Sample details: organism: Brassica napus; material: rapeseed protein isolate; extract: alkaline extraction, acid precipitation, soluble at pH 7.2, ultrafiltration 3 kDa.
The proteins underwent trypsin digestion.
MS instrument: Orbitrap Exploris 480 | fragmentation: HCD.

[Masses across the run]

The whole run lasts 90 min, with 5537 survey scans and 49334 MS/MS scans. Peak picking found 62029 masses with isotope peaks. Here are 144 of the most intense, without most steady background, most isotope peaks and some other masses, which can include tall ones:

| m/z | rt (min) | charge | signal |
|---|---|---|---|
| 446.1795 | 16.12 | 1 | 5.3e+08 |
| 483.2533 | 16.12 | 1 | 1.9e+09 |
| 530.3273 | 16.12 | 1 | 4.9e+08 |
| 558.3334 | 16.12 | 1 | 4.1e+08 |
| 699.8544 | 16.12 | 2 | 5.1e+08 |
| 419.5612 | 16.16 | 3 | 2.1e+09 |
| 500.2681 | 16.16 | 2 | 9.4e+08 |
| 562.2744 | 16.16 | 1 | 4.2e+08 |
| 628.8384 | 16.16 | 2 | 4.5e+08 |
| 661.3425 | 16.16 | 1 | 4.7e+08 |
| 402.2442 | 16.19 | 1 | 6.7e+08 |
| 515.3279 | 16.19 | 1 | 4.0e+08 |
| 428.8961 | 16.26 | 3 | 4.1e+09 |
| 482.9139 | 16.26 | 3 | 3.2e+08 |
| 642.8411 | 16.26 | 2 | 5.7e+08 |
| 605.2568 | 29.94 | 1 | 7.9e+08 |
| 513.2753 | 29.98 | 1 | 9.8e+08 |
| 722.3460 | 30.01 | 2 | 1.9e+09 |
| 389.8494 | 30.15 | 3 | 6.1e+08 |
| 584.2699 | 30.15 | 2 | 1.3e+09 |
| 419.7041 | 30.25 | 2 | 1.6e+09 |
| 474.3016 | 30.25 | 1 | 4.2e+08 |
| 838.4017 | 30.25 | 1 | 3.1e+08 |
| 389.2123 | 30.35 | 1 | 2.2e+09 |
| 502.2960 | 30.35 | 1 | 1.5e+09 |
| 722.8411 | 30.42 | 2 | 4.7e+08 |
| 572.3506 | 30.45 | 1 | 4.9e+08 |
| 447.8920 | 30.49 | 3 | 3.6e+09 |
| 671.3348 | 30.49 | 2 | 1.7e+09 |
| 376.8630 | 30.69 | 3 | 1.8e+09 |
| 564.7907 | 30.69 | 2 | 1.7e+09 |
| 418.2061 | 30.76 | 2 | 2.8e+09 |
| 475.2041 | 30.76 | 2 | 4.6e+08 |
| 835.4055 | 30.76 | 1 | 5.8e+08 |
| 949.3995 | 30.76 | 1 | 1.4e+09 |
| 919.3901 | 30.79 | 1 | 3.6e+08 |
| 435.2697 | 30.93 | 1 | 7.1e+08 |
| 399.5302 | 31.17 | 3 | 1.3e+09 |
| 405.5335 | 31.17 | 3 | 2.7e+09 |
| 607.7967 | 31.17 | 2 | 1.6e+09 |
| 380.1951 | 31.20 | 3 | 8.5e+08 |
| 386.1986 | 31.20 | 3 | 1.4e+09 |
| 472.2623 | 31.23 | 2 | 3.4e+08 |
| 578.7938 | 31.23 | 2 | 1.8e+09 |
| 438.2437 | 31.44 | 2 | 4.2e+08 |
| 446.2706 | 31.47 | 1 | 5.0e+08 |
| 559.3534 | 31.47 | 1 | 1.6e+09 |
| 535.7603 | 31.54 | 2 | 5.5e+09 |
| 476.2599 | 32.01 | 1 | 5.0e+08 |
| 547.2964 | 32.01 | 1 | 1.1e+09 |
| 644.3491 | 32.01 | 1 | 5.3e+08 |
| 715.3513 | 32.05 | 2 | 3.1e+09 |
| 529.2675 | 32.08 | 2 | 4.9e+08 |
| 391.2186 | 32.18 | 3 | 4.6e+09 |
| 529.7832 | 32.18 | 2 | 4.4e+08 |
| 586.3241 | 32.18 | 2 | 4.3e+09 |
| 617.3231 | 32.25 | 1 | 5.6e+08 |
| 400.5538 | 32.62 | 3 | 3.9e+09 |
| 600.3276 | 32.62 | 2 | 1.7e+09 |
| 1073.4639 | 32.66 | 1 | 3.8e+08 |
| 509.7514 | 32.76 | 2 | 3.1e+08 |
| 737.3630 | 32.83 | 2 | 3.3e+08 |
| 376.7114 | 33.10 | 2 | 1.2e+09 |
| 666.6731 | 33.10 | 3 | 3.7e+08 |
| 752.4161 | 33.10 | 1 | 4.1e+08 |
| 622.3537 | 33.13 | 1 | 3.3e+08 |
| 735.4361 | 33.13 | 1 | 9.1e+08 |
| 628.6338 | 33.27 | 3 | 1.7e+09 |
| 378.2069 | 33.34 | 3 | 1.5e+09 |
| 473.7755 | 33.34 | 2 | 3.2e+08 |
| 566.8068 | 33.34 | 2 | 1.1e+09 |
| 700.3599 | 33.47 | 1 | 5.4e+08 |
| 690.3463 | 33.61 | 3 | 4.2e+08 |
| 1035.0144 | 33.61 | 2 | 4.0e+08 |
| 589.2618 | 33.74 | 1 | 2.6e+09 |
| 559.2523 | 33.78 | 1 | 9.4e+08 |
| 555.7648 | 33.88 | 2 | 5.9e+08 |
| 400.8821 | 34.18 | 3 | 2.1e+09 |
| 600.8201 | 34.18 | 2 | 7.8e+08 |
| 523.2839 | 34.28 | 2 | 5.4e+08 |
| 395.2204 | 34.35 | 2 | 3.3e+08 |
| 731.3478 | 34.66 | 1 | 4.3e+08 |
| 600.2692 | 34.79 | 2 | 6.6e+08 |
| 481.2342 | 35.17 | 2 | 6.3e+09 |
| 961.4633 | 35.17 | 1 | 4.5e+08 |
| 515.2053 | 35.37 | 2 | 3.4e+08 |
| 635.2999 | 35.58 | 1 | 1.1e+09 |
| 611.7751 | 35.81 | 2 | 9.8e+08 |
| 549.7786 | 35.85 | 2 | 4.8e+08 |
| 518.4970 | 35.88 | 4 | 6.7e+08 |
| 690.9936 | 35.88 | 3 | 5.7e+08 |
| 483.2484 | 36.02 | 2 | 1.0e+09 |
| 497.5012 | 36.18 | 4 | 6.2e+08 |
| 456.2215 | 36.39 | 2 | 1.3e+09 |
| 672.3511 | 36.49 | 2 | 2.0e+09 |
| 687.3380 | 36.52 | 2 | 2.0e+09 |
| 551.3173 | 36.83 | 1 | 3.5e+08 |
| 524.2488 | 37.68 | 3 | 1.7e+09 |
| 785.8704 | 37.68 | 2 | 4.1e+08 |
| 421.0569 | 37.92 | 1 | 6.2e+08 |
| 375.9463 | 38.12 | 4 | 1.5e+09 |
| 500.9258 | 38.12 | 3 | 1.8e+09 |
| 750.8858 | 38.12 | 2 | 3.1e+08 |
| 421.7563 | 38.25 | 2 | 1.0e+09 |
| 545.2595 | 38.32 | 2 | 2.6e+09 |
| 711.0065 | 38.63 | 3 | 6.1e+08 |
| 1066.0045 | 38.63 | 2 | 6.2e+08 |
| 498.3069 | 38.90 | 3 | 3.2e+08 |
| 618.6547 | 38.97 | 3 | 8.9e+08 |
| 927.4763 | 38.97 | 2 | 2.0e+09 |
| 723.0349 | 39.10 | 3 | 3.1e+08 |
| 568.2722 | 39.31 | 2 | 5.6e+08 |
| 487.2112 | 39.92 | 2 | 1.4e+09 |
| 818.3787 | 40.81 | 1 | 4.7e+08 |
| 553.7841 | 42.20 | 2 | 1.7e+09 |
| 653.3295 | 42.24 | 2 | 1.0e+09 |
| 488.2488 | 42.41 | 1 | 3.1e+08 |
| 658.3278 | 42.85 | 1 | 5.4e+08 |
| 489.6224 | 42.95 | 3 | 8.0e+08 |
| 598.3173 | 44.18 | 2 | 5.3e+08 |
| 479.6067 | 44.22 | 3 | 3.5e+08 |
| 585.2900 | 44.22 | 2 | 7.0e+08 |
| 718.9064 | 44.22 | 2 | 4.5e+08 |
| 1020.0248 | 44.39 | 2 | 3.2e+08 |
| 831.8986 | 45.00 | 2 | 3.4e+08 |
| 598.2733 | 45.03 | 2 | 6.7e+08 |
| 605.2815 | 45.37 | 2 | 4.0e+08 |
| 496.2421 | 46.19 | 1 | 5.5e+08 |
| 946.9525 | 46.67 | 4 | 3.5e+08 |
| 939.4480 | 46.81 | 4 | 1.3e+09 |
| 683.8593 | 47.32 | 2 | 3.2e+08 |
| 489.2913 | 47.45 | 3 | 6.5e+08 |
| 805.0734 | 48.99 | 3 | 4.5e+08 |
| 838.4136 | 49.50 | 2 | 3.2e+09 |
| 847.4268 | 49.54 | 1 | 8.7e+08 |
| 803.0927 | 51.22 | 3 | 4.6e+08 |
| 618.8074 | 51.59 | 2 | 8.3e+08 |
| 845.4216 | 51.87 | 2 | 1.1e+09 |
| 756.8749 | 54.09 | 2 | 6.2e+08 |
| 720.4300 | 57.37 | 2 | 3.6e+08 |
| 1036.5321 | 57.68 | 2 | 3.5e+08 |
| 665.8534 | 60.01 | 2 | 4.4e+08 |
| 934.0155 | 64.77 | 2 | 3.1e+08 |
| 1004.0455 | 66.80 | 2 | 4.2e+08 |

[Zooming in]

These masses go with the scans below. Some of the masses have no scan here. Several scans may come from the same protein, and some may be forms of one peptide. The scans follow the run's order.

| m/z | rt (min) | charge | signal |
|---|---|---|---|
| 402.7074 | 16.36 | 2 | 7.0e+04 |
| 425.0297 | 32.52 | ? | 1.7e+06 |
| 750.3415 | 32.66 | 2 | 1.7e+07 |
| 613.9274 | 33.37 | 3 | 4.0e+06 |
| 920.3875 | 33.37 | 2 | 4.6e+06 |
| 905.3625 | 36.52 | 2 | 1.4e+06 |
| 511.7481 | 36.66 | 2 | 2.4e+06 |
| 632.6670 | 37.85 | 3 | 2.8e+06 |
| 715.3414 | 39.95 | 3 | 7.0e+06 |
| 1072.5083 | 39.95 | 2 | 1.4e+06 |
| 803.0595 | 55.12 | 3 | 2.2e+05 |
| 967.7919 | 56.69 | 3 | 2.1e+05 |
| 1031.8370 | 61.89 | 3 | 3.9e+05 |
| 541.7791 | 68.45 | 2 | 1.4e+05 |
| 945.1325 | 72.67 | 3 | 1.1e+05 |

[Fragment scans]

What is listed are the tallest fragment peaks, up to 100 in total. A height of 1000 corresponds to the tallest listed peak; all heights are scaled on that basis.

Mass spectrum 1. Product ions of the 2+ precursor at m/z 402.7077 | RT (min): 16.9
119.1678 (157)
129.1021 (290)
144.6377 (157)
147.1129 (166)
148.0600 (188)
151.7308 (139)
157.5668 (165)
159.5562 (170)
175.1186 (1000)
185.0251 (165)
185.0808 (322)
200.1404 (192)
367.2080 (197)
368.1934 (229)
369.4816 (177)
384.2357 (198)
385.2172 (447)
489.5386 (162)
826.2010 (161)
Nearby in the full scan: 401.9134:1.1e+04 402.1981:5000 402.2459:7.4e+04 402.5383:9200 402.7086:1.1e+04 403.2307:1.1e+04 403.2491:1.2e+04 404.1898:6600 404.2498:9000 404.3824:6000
Peptide candidates: none found

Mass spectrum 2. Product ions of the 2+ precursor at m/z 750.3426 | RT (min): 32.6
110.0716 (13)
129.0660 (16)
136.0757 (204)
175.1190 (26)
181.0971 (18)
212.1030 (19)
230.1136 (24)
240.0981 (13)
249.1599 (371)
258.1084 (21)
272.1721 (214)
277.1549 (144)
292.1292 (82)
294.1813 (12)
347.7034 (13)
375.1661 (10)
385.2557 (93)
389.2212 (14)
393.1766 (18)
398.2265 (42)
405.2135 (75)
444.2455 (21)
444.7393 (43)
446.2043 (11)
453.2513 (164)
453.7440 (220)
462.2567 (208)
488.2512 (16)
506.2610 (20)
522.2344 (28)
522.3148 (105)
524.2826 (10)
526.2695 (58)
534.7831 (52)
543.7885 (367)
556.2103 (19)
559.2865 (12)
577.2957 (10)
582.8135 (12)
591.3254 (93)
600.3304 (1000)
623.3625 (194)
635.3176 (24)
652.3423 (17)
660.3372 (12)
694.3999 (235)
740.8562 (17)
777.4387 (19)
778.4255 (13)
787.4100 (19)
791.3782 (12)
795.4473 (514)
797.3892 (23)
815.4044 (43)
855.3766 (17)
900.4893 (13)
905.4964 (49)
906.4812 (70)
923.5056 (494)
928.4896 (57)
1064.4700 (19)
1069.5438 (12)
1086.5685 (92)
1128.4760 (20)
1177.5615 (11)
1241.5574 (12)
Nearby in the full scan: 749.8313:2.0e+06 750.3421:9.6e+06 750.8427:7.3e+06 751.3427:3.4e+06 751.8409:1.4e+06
Peptide candidates: none found

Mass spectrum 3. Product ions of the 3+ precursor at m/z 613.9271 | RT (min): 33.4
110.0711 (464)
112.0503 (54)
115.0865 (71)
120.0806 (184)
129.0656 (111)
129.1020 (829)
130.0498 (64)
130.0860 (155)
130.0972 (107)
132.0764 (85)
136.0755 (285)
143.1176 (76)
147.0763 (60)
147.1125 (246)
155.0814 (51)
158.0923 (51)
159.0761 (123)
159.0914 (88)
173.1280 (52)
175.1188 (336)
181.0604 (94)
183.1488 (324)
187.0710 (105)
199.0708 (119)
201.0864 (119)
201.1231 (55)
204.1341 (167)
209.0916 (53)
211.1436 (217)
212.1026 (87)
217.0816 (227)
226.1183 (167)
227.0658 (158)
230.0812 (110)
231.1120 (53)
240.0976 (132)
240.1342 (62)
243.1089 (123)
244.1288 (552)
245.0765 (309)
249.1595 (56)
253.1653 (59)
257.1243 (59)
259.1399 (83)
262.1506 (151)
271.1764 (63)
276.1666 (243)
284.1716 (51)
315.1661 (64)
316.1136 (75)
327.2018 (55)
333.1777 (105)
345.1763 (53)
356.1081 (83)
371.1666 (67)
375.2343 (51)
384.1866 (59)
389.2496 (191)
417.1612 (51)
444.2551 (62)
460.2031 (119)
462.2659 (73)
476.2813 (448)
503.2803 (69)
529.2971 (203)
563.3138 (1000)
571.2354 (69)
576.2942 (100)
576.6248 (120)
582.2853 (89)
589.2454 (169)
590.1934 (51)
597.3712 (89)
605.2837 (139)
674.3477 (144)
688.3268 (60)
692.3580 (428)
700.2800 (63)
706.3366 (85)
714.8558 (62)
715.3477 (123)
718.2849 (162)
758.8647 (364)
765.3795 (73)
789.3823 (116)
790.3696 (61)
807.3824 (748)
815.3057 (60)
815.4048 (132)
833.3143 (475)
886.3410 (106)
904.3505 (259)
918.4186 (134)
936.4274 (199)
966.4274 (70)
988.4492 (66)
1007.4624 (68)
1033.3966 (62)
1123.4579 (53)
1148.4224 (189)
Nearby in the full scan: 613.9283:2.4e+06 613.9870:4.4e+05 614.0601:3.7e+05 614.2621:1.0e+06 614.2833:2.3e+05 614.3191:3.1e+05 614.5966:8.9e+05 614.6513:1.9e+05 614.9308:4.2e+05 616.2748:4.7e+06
Peptide candidates:
1. DKTDEEDAEDESSIRT (near certain)
Protein: BnaCnng27950D protein (BnaCnng27950D, O65725)
Ions assigned:
276.17	y2
389.25	y3
476.28	y4
563.31	y5
692.36	y6
807.38	y7
936.43	y8
1007.46	y9
244.13	b2
345.18	b3
460.20	b4
589.25	b5
718.28	b6
833.31	b7
417.16	b7 2+
904.35	b8
1033.40	b9
1148.42	b10
259.14	y2-NH3
674.35	y6-H2O
918.42	y8-H2O
226.12	b2-H2O
571.24	b5-H2O
700.28	b6-H2O
815.31	b7-H2O
886.34	b8-H2O
159.08	internal DA-CO
173.13	internal SI-CO
187.07	internal DA
199.07	internal TD-H2O
201.09	internal AE
201.12	internal SI
217.08	internal TD
227.07	internal DE-H2O
245.08	internal DE
316.11	internal EDA
444.26	internal SSIR

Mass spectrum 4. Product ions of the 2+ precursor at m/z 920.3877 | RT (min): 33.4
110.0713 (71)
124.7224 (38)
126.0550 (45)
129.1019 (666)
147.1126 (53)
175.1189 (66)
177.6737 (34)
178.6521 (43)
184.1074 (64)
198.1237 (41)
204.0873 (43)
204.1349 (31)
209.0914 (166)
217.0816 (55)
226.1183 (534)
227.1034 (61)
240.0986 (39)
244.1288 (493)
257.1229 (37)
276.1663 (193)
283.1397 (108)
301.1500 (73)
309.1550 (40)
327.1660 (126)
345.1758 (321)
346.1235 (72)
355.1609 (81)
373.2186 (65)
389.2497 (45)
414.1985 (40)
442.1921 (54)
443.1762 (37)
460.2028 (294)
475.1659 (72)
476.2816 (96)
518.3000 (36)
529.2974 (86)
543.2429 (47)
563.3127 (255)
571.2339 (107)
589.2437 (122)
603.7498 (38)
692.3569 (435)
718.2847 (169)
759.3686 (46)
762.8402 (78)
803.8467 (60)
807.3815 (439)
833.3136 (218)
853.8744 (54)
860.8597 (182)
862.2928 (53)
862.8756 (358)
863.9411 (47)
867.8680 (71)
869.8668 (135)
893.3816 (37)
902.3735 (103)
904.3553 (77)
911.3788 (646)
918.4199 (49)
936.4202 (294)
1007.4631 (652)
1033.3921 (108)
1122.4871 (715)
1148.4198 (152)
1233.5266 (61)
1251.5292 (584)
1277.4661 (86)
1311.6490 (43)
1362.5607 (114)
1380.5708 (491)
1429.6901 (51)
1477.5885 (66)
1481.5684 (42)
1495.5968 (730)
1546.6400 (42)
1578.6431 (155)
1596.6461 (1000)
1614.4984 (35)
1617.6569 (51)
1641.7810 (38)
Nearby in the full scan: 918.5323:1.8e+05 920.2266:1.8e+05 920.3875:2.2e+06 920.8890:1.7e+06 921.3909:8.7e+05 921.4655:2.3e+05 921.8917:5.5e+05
The same neutral mass as scan 3, in a different charge state and at about the same time. Shared peaks include scan 3's y2, y3, y4, y5, y6, y7, y8 and y9.
Peptide candidates:
1. DKTDEEDAEDESSIRT (near certain)
Protein: BnaCnng27950D protein (BnaCnng27950D, O65725)
Ions assigned:
276.17	y2
389.25	y3
476.28	y4
563.31	y5
692.36	y6
807.38	y7
936.42	y8
1007.46	y9
1122.49	y10
1251.53	y11
1380.57	y12
1495.60	y13
1596.65	y14
862.88	y15 2+
244.13	b2
345.18	b3
460.20	b4
589.24	b5
718.28	b6
833.31	b7
904.36	b8
1033.39	b9
1148.42	b10
1277.47	b11
860.86	b15 2+
918.42	y8-H2O
1233.53	y11-H2O
1362.56	y12-H2O
1477.59	y13-H2O
1578.64	y14-H2O
853.87	y15-H2O 2+
226.12	b2-H2O
227.10	b2-NH3
327.17	b3-H2O
442.19	b4-H2O
443.18	b4-NH3
571.23	b5-H2O
911.38	parent-H2O 2+
217.08	internal TD
346.12	internal TDE
475.17	internal TDEE

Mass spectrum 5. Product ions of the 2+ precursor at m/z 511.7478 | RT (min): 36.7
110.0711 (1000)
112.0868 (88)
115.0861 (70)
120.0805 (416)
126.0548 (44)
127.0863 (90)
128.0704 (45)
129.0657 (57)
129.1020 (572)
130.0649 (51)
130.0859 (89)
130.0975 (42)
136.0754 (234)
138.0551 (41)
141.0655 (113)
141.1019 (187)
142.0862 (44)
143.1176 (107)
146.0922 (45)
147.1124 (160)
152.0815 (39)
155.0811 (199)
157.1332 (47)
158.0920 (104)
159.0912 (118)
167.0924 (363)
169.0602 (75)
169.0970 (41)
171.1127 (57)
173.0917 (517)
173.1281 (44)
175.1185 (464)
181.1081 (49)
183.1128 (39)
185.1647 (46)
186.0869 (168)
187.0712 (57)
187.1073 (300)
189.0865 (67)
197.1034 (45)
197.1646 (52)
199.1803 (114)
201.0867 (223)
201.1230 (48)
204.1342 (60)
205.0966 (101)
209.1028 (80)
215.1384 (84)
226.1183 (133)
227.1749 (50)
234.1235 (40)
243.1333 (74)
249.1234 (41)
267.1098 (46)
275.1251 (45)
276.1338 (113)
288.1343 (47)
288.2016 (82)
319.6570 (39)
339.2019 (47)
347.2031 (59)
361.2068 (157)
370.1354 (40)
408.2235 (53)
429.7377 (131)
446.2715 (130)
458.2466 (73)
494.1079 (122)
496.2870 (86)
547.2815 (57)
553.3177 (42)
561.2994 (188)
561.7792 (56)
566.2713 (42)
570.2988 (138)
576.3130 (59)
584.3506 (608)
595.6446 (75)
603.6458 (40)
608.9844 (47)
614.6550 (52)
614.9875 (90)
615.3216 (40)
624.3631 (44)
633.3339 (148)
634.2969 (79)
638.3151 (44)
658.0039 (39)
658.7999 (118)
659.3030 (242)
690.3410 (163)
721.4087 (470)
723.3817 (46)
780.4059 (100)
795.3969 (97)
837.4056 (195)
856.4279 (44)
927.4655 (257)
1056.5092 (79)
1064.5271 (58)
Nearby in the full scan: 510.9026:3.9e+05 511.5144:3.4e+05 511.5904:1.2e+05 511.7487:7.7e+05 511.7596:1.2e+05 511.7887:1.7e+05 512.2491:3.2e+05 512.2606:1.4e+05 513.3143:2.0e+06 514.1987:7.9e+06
Peptide candidates:
1. ANFEDVATR (near certain)
Protein: Peptidyl-prolyl cis-trans isomerase (HID58_074261, A0ABQ7YHL9)
Ions assigned:
175.12	y1
347.20	y3
446.27	y4
561.30	y5
690.34	y6
837.41	y7
186.09	b2
169.06	b2-NH3
158.09	a2
112.09	imm(R-NH3)
120.08	imm(F)

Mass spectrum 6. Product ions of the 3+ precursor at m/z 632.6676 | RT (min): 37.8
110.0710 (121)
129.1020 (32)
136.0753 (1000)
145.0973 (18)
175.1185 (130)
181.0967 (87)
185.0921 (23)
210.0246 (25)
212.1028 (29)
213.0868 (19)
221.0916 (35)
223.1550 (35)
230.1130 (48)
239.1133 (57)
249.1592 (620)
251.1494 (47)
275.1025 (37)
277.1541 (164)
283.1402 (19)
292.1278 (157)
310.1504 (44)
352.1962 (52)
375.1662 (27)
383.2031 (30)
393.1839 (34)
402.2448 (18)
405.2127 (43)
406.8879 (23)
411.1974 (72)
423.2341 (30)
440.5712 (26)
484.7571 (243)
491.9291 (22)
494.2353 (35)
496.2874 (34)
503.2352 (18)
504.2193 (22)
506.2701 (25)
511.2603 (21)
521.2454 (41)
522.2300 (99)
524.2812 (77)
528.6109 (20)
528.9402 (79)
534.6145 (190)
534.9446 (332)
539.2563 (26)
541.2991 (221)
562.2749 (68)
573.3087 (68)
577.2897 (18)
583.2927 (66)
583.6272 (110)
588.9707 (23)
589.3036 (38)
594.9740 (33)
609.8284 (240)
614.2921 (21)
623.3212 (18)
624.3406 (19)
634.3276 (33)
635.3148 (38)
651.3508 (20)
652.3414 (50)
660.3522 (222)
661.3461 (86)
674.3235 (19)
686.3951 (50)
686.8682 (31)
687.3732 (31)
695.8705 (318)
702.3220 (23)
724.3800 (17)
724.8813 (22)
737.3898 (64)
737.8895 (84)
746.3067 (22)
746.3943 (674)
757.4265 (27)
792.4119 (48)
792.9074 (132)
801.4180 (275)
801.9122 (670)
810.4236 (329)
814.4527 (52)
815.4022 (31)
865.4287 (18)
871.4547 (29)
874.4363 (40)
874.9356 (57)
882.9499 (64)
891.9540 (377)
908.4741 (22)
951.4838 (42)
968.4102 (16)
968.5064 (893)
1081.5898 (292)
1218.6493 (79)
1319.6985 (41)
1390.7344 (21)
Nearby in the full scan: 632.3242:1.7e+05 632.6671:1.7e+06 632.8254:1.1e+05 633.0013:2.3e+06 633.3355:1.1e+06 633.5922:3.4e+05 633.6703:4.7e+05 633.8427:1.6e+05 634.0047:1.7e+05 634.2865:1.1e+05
Peptide candidates: unidentified

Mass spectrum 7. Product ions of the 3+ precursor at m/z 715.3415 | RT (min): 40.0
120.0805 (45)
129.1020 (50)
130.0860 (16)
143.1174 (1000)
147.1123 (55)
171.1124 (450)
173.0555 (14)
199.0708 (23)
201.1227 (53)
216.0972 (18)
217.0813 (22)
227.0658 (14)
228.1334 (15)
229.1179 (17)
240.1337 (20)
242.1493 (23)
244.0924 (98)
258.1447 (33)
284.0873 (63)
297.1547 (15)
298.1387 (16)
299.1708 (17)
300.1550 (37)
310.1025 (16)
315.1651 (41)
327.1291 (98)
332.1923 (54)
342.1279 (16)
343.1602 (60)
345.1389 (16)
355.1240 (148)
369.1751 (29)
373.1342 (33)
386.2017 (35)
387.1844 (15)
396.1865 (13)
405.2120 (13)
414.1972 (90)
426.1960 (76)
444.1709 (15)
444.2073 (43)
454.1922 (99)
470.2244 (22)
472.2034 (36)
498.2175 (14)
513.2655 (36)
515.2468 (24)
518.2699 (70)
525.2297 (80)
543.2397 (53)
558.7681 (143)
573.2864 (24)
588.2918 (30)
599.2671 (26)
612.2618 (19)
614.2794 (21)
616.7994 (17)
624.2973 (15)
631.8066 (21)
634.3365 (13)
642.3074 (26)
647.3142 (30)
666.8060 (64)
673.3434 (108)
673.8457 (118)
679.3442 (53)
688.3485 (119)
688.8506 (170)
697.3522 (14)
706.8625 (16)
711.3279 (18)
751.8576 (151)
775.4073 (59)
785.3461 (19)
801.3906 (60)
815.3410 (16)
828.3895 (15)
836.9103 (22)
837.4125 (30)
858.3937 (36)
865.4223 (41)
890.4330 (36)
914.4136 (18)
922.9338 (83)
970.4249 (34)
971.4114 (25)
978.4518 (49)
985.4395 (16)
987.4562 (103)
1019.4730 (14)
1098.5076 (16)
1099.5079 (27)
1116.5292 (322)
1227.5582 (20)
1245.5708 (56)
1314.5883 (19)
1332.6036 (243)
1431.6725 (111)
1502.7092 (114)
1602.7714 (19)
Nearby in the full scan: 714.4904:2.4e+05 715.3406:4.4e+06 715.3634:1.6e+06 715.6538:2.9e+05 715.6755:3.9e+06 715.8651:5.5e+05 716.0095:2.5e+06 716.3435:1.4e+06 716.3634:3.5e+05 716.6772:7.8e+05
Peptide candidates:
1. AVENGAVAVSEPEDKEWGQK at M+1 (very likely)
Protein: hypothetical protein (BnaCnng38880D, A0A078J684)
Ions assigned:
147.11	y1
332.19	y3
518.27	y4
647.31	y5
775.41	y6
890.43	y7
1019.47	y8
1116.53	y9
558.77	y9 2+
1245.57	y10
1332.60	y11
666.81	y11 2+
1431.67	y12
1502.71	y13
751.86	y13 2+
801.39	y14 2+
836.91	y15 2+
865.42	y16 2+
171.11	b2
300.16	b3
414.20	b4
129.10	y1-H2O
130.09	y1-NH3
258.14	y2-NH3
315.17	y3-NH3
1099.51	y9-NH3
1227.56	y10-H2O
614.28	y10-H2O 2+
1314.59	y11-H2O
828.39	y15-NH3 2+
978.45	y18-NH3 2+
396.19	b4-H2O
454.19	b5-NH3
525.23	b6-NH3
624.30	b7-NH3
143.12	a2
386.20	a4
199.07	internal SE-H2O
201.12	internal VE-CO
216.10	internal EN-CO
217.08	internal SE
228.13	internal GAV
229.12	internal VE
242.15	internal AVA
244.09	internal EN
299.17	internal GAVA
342.13	internal PED
343.16	internal VEN
387.18	internal AVSE
470.22	internal PEDK
599.27	internal PEDKE
785.35	internal PEDKEW
837.41	y15 2+ 13C

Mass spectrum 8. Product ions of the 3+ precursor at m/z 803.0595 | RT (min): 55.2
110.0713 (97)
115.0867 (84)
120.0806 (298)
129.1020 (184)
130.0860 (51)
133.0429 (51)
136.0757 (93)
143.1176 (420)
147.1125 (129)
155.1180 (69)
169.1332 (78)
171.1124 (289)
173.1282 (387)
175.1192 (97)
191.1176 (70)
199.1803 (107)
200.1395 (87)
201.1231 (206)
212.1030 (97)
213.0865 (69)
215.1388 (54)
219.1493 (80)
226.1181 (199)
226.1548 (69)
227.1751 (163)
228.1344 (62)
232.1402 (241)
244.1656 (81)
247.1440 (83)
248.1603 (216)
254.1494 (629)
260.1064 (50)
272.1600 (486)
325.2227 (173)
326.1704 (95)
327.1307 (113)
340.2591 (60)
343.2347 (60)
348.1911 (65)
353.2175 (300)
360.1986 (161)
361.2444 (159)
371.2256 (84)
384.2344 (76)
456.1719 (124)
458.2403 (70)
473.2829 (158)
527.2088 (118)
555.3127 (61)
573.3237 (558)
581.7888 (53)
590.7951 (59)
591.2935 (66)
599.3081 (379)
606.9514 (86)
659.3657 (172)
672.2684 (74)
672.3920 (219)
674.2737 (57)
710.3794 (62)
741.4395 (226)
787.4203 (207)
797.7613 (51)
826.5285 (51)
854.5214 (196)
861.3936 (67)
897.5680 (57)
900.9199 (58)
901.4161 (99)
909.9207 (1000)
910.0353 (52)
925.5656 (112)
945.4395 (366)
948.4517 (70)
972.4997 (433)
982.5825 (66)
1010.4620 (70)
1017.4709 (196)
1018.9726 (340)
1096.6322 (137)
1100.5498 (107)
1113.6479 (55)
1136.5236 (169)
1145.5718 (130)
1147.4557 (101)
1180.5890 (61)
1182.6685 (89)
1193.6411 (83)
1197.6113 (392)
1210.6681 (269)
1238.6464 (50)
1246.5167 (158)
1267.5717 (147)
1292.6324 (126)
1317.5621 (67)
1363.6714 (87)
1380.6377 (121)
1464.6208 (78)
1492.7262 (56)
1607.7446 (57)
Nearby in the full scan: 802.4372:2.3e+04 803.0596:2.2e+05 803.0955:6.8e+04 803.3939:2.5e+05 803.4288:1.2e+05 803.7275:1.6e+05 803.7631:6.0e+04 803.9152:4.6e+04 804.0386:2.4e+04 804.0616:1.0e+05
Peptide candidates:
1. GLTVFAPNDEAFKDDDVPDLTK (near certain)
Protein: BnaC04g04230D protein (BnaC04g04230D, A0A078G1Q9)
Ions assigned:
147.11	y1
248.16	y2
361.24	y3
573.32	y5
672.39	y6
787.42	y7
1017.47	y9
1145.57	y10
1292.63	y11
1363.67	y12
1492.73	y13
1607.74	y14
861.39	y15 2+
909.92	y16 2+
945.44	y17 2+
1018.97	y18 2+
171.11	b2
272.16	b3
371.23	b4
129.10	y1-H2O
130.09	y1-NH3
343.23	y3-H2O
555.31	y5-H2O
900.92	y16-H2O 2+
901.42	y16-NH3 2+
1010.46	y18-NH3 2+
254.15	b3-H2O
353.22	b4-H2O
143.12	a2
244.17	a3
173.13	internal TV-CO
201.12	internal TV
212.10	internal PN
213.09	internal PD
215.14	internal LT
219.15	internal VF-CO
247.14	internal VF
326.17	internal PDL
327.13	internal PND
348.19	internal TVF
456.17	internal PNDE
527.21	internal PNDEA
674.27	internal PNDEAF
120.08	imm(F)
Probably co-isolated: NLRPFLLAGNNPQGQQWLQGR [z=3] - y1 175.12, b2 228.13, y2 232.14, y3 360.20, b3 384.23, y4 473.28, y5 659.37, b6 741.44, b7 854.52, b8 925.57, y8 972.50, b9 982.58, y10 1197.61, b11 1210.67

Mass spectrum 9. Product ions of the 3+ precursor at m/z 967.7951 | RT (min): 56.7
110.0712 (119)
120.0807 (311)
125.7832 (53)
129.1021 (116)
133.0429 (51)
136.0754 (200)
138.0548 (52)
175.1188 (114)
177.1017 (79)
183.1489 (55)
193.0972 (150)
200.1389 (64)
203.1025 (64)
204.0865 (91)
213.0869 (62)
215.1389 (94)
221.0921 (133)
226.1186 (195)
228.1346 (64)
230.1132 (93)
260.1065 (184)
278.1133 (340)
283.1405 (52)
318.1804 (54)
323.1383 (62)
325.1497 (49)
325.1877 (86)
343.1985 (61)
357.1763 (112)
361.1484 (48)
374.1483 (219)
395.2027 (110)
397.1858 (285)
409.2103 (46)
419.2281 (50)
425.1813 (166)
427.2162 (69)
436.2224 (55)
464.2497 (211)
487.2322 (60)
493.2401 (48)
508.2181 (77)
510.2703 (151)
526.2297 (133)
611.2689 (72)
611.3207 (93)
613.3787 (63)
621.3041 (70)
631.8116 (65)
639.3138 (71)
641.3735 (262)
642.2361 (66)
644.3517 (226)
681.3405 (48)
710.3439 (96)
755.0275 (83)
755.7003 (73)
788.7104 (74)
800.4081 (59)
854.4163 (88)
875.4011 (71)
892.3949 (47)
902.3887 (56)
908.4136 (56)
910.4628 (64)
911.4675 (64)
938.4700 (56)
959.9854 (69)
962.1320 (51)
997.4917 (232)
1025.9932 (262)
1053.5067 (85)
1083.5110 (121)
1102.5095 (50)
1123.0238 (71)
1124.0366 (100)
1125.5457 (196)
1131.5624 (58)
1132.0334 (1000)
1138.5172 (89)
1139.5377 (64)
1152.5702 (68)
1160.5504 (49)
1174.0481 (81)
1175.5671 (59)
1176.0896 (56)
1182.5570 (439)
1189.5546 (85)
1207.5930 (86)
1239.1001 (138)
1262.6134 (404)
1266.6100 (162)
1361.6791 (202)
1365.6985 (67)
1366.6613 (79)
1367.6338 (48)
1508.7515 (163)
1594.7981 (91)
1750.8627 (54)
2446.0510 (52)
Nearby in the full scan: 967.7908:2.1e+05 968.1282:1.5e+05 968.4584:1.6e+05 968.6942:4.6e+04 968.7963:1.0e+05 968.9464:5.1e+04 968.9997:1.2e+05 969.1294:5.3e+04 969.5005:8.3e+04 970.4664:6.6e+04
Peptide candidates:
1. GYGFITPDGGGEELFVHQSSIVSEGYR (near certain)
Protein: hypothetical protein (DARMORV10_A03P64010.1, A0A816WH32)
Ions assigned:
175.12	y1
395.20	y3
710.34	y6
910.46	y8
997.49	y9
1125.55	y10
1262.61	y11
631.81	y11 2+
1361.68	y12
681.34	y12 2+
1508.75	y13
1750.86	y15
1025.99	y19 2+
1083.51	y20 2+
1132.03	y21 2+
1182.56	y22 2+
1239.10	y23 2+
221.09	b2
278.11	b3
425.18	b4
639.31	b6
908.41	b9
1123.02	y21-H2O 2+
1174.05	y22-NH3 2+
621.30	b6-H2O
193.10	a2
397.19	a4
611.32	a6
213.09	internal PD
215.14	internal IT
318.18	internal GFI
419.23	internal GFIT
427.22	internal ITPD
110.07	imm(H)
120.08	imm(F)
136.08	imm(Y)
911.47	y8 13C

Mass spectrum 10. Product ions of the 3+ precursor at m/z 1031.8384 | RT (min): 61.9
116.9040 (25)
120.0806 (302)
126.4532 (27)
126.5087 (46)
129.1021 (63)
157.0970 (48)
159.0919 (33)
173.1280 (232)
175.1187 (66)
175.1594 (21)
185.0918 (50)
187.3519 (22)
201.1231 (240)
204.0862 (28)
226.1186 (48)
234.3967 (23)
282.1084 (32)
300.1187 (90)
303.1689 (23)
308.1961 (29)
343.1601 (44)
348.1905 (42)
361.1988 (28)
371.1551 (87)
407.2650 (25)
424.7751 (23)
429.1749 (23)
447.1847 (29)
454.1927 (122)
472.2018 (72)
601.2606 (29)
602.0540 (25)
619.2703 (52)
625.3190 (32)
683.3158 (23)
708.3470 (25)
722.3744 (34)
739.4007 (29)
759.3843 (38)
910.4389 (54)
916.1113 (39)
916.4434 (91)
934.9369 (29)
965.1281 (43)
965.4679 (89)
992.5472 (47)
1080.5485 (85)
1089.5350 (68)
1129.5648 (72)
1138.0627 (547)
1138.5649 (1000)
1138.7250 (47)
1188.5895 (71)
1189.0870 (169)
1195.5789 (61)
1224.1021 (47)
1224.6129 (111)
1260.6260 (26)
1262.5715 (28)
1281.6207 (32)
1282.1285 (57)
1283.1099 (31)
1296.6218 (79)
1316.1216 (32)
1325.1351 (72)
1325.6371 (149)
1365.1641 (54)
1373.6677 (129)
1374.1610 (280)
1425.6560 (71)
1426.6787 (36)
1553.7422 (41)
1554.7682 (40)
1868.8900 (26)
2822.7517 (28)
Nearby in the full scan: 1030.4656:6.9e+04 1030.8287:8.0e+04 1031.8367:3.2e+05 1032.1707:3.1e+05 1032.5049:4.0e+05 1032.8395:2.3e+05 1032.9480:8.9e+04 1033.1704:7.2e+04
Peptide candidates:
1. SIFPSDATPPLVEADKETDESNYLLWR (near certain)
Protein: CAF17 C-terminal domain-containing protein (HID58_052911, A0ABQ8ADV2)
Ions assigned:
175.12	y1
361.20	y2
1080.55	y8
1195.58	y9
1296.62	y10
1425.66	y11
1553.74	y12
934.94	y15 2+
1089.54	y18 2+
1138.06	y19 2+
1188.59	y20 2+
1224.10	y21 2+
1281.62	y22 2+
1325.14	y23 2+
1373.67	y24 2+
916.11	y24 3+
965.13	y25 3+
201.12	b2
348.19	b3
916.44	b9
1129.56	y19-NH3 2+
1316.12	y23-H2O 2+
1365.16	y24-NH3 2+
173.13	a2
157.10	internal PS-CO
185.09	internal PS
282.11	internal PSD-H2O
300.12	internal PSD
308.20	internal PPL
371.16	internal PSDA
407.27	internal PPLV
447.18	internal FPSD
472.20	internal PSDAT
625.32	internal PLVEAD
120.08	imm(F)
159.09	imm(W)
965.47	y25 3+ 13C
1138.56	y19 2+ 13C
1189.09	y20 2+ 13C
1224.61	y21 2+ 13C
1282.13	y22 2+ 13C
1325.64	y23 2+ 13C
1374.16	y24 2+ 13C

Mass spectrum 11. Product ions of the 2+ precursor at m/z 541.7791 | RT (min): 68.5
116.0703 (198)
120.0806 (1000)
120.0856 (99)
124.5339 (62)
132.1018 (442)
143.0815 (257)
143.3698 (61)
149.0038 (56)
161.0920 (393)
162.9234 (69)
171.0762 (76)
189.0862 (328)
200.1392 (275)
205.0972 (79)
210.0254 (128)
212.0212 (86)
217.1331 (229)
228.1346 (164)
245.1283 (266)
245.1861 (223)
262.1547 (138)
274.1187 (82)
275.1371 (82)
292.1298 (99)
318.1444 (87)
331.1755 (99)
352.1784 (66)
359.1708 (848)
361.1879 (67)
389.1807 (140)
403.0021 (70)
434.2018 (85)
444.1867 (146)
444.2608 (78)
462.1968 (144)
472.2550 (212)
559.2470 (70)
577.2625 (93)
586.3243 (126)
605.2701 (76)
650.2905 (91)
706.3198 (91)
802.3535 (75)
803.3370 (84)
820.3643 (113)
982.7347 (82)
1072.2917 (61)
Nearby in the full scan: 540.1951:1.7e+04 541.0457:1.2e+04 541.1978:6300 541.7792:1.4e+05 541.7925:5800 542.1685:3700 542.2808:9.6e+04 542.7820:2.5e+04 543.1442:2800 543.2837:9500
Peptide candidates: no reliable match

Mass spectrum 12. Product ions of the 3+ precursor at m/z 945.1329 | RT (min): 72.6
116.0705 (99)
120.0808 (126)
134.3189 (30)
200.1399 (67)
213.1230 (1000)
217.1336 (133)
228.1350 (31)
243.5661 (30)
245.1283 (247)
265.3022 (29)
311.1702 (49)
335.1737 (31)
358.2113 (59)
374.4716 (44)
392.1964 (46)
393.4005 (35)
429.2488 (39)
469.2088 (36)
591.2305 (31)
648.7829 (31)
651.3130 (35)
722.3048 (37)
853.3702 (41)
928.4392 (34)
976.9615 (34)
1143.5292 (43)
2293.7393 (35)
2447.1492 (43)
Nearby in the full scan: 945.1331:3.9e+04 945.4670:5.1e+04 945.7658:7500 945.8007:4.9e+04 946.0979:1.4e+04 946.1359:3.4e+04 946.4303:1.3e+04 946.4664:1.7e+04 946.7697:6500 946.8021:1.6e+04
Peptide candidates: unidentified

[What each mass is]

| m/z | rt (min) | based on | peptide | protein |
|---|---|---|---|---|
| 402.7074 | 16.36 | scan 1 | unassigned | - |
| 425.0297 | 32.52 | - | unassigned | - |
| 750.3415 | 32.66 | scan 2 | unassigned | - |
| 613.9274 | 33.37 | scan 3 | DKTDEEDAEDESSIRT | BnaCnng27950D protein (O65725) |
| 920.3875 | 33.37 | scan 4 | DKTDEEDAEDESSIRT | BnaCnng27950D protein (O65725) |
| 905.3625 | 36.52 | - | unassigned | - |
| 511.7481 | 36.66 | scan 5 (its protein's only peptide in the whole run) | ANFEDVATR | Peptidyl-prolyl cis-trans isomerase (A0ABQ7YHL9) (rests on one peptide) |
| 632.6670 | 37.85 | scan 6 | unassigned | - |
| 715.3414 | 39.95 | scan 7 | AVENGAVAVSEPEDKEWGQK at M+1 | hypothetical protein (A0A078J684) |
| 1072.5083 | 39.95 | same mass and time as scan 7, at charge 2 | AVENGAVAVSEPEDKEWGQK at M+1 | hypothetical protein (A0A078J684) |
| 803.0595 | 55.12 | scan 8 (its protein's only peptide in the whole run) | GLTVFAPNDEAFKDDDVPDLTK | BnaC04g04230D protein (A0A078G1Q9) (rests on one peptide) |
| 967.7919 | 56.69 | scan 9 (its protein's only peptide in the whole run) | GYGFITPDGGGEELFVHQSSIVSEGYR | hypothetical protein (A0A816WH32) (rests on one peptide) |
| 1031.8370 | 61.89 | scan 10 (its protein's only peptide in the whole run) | SIFPSDATPPLVEADKETDESNYLLWR | CAF17 C-terminal domain-containing protein (A0ABQ8ADV2) (rests on one peptide) |
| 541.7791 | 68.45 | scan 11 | unassigned | - |
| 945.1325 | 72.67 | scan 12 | unassigned | - |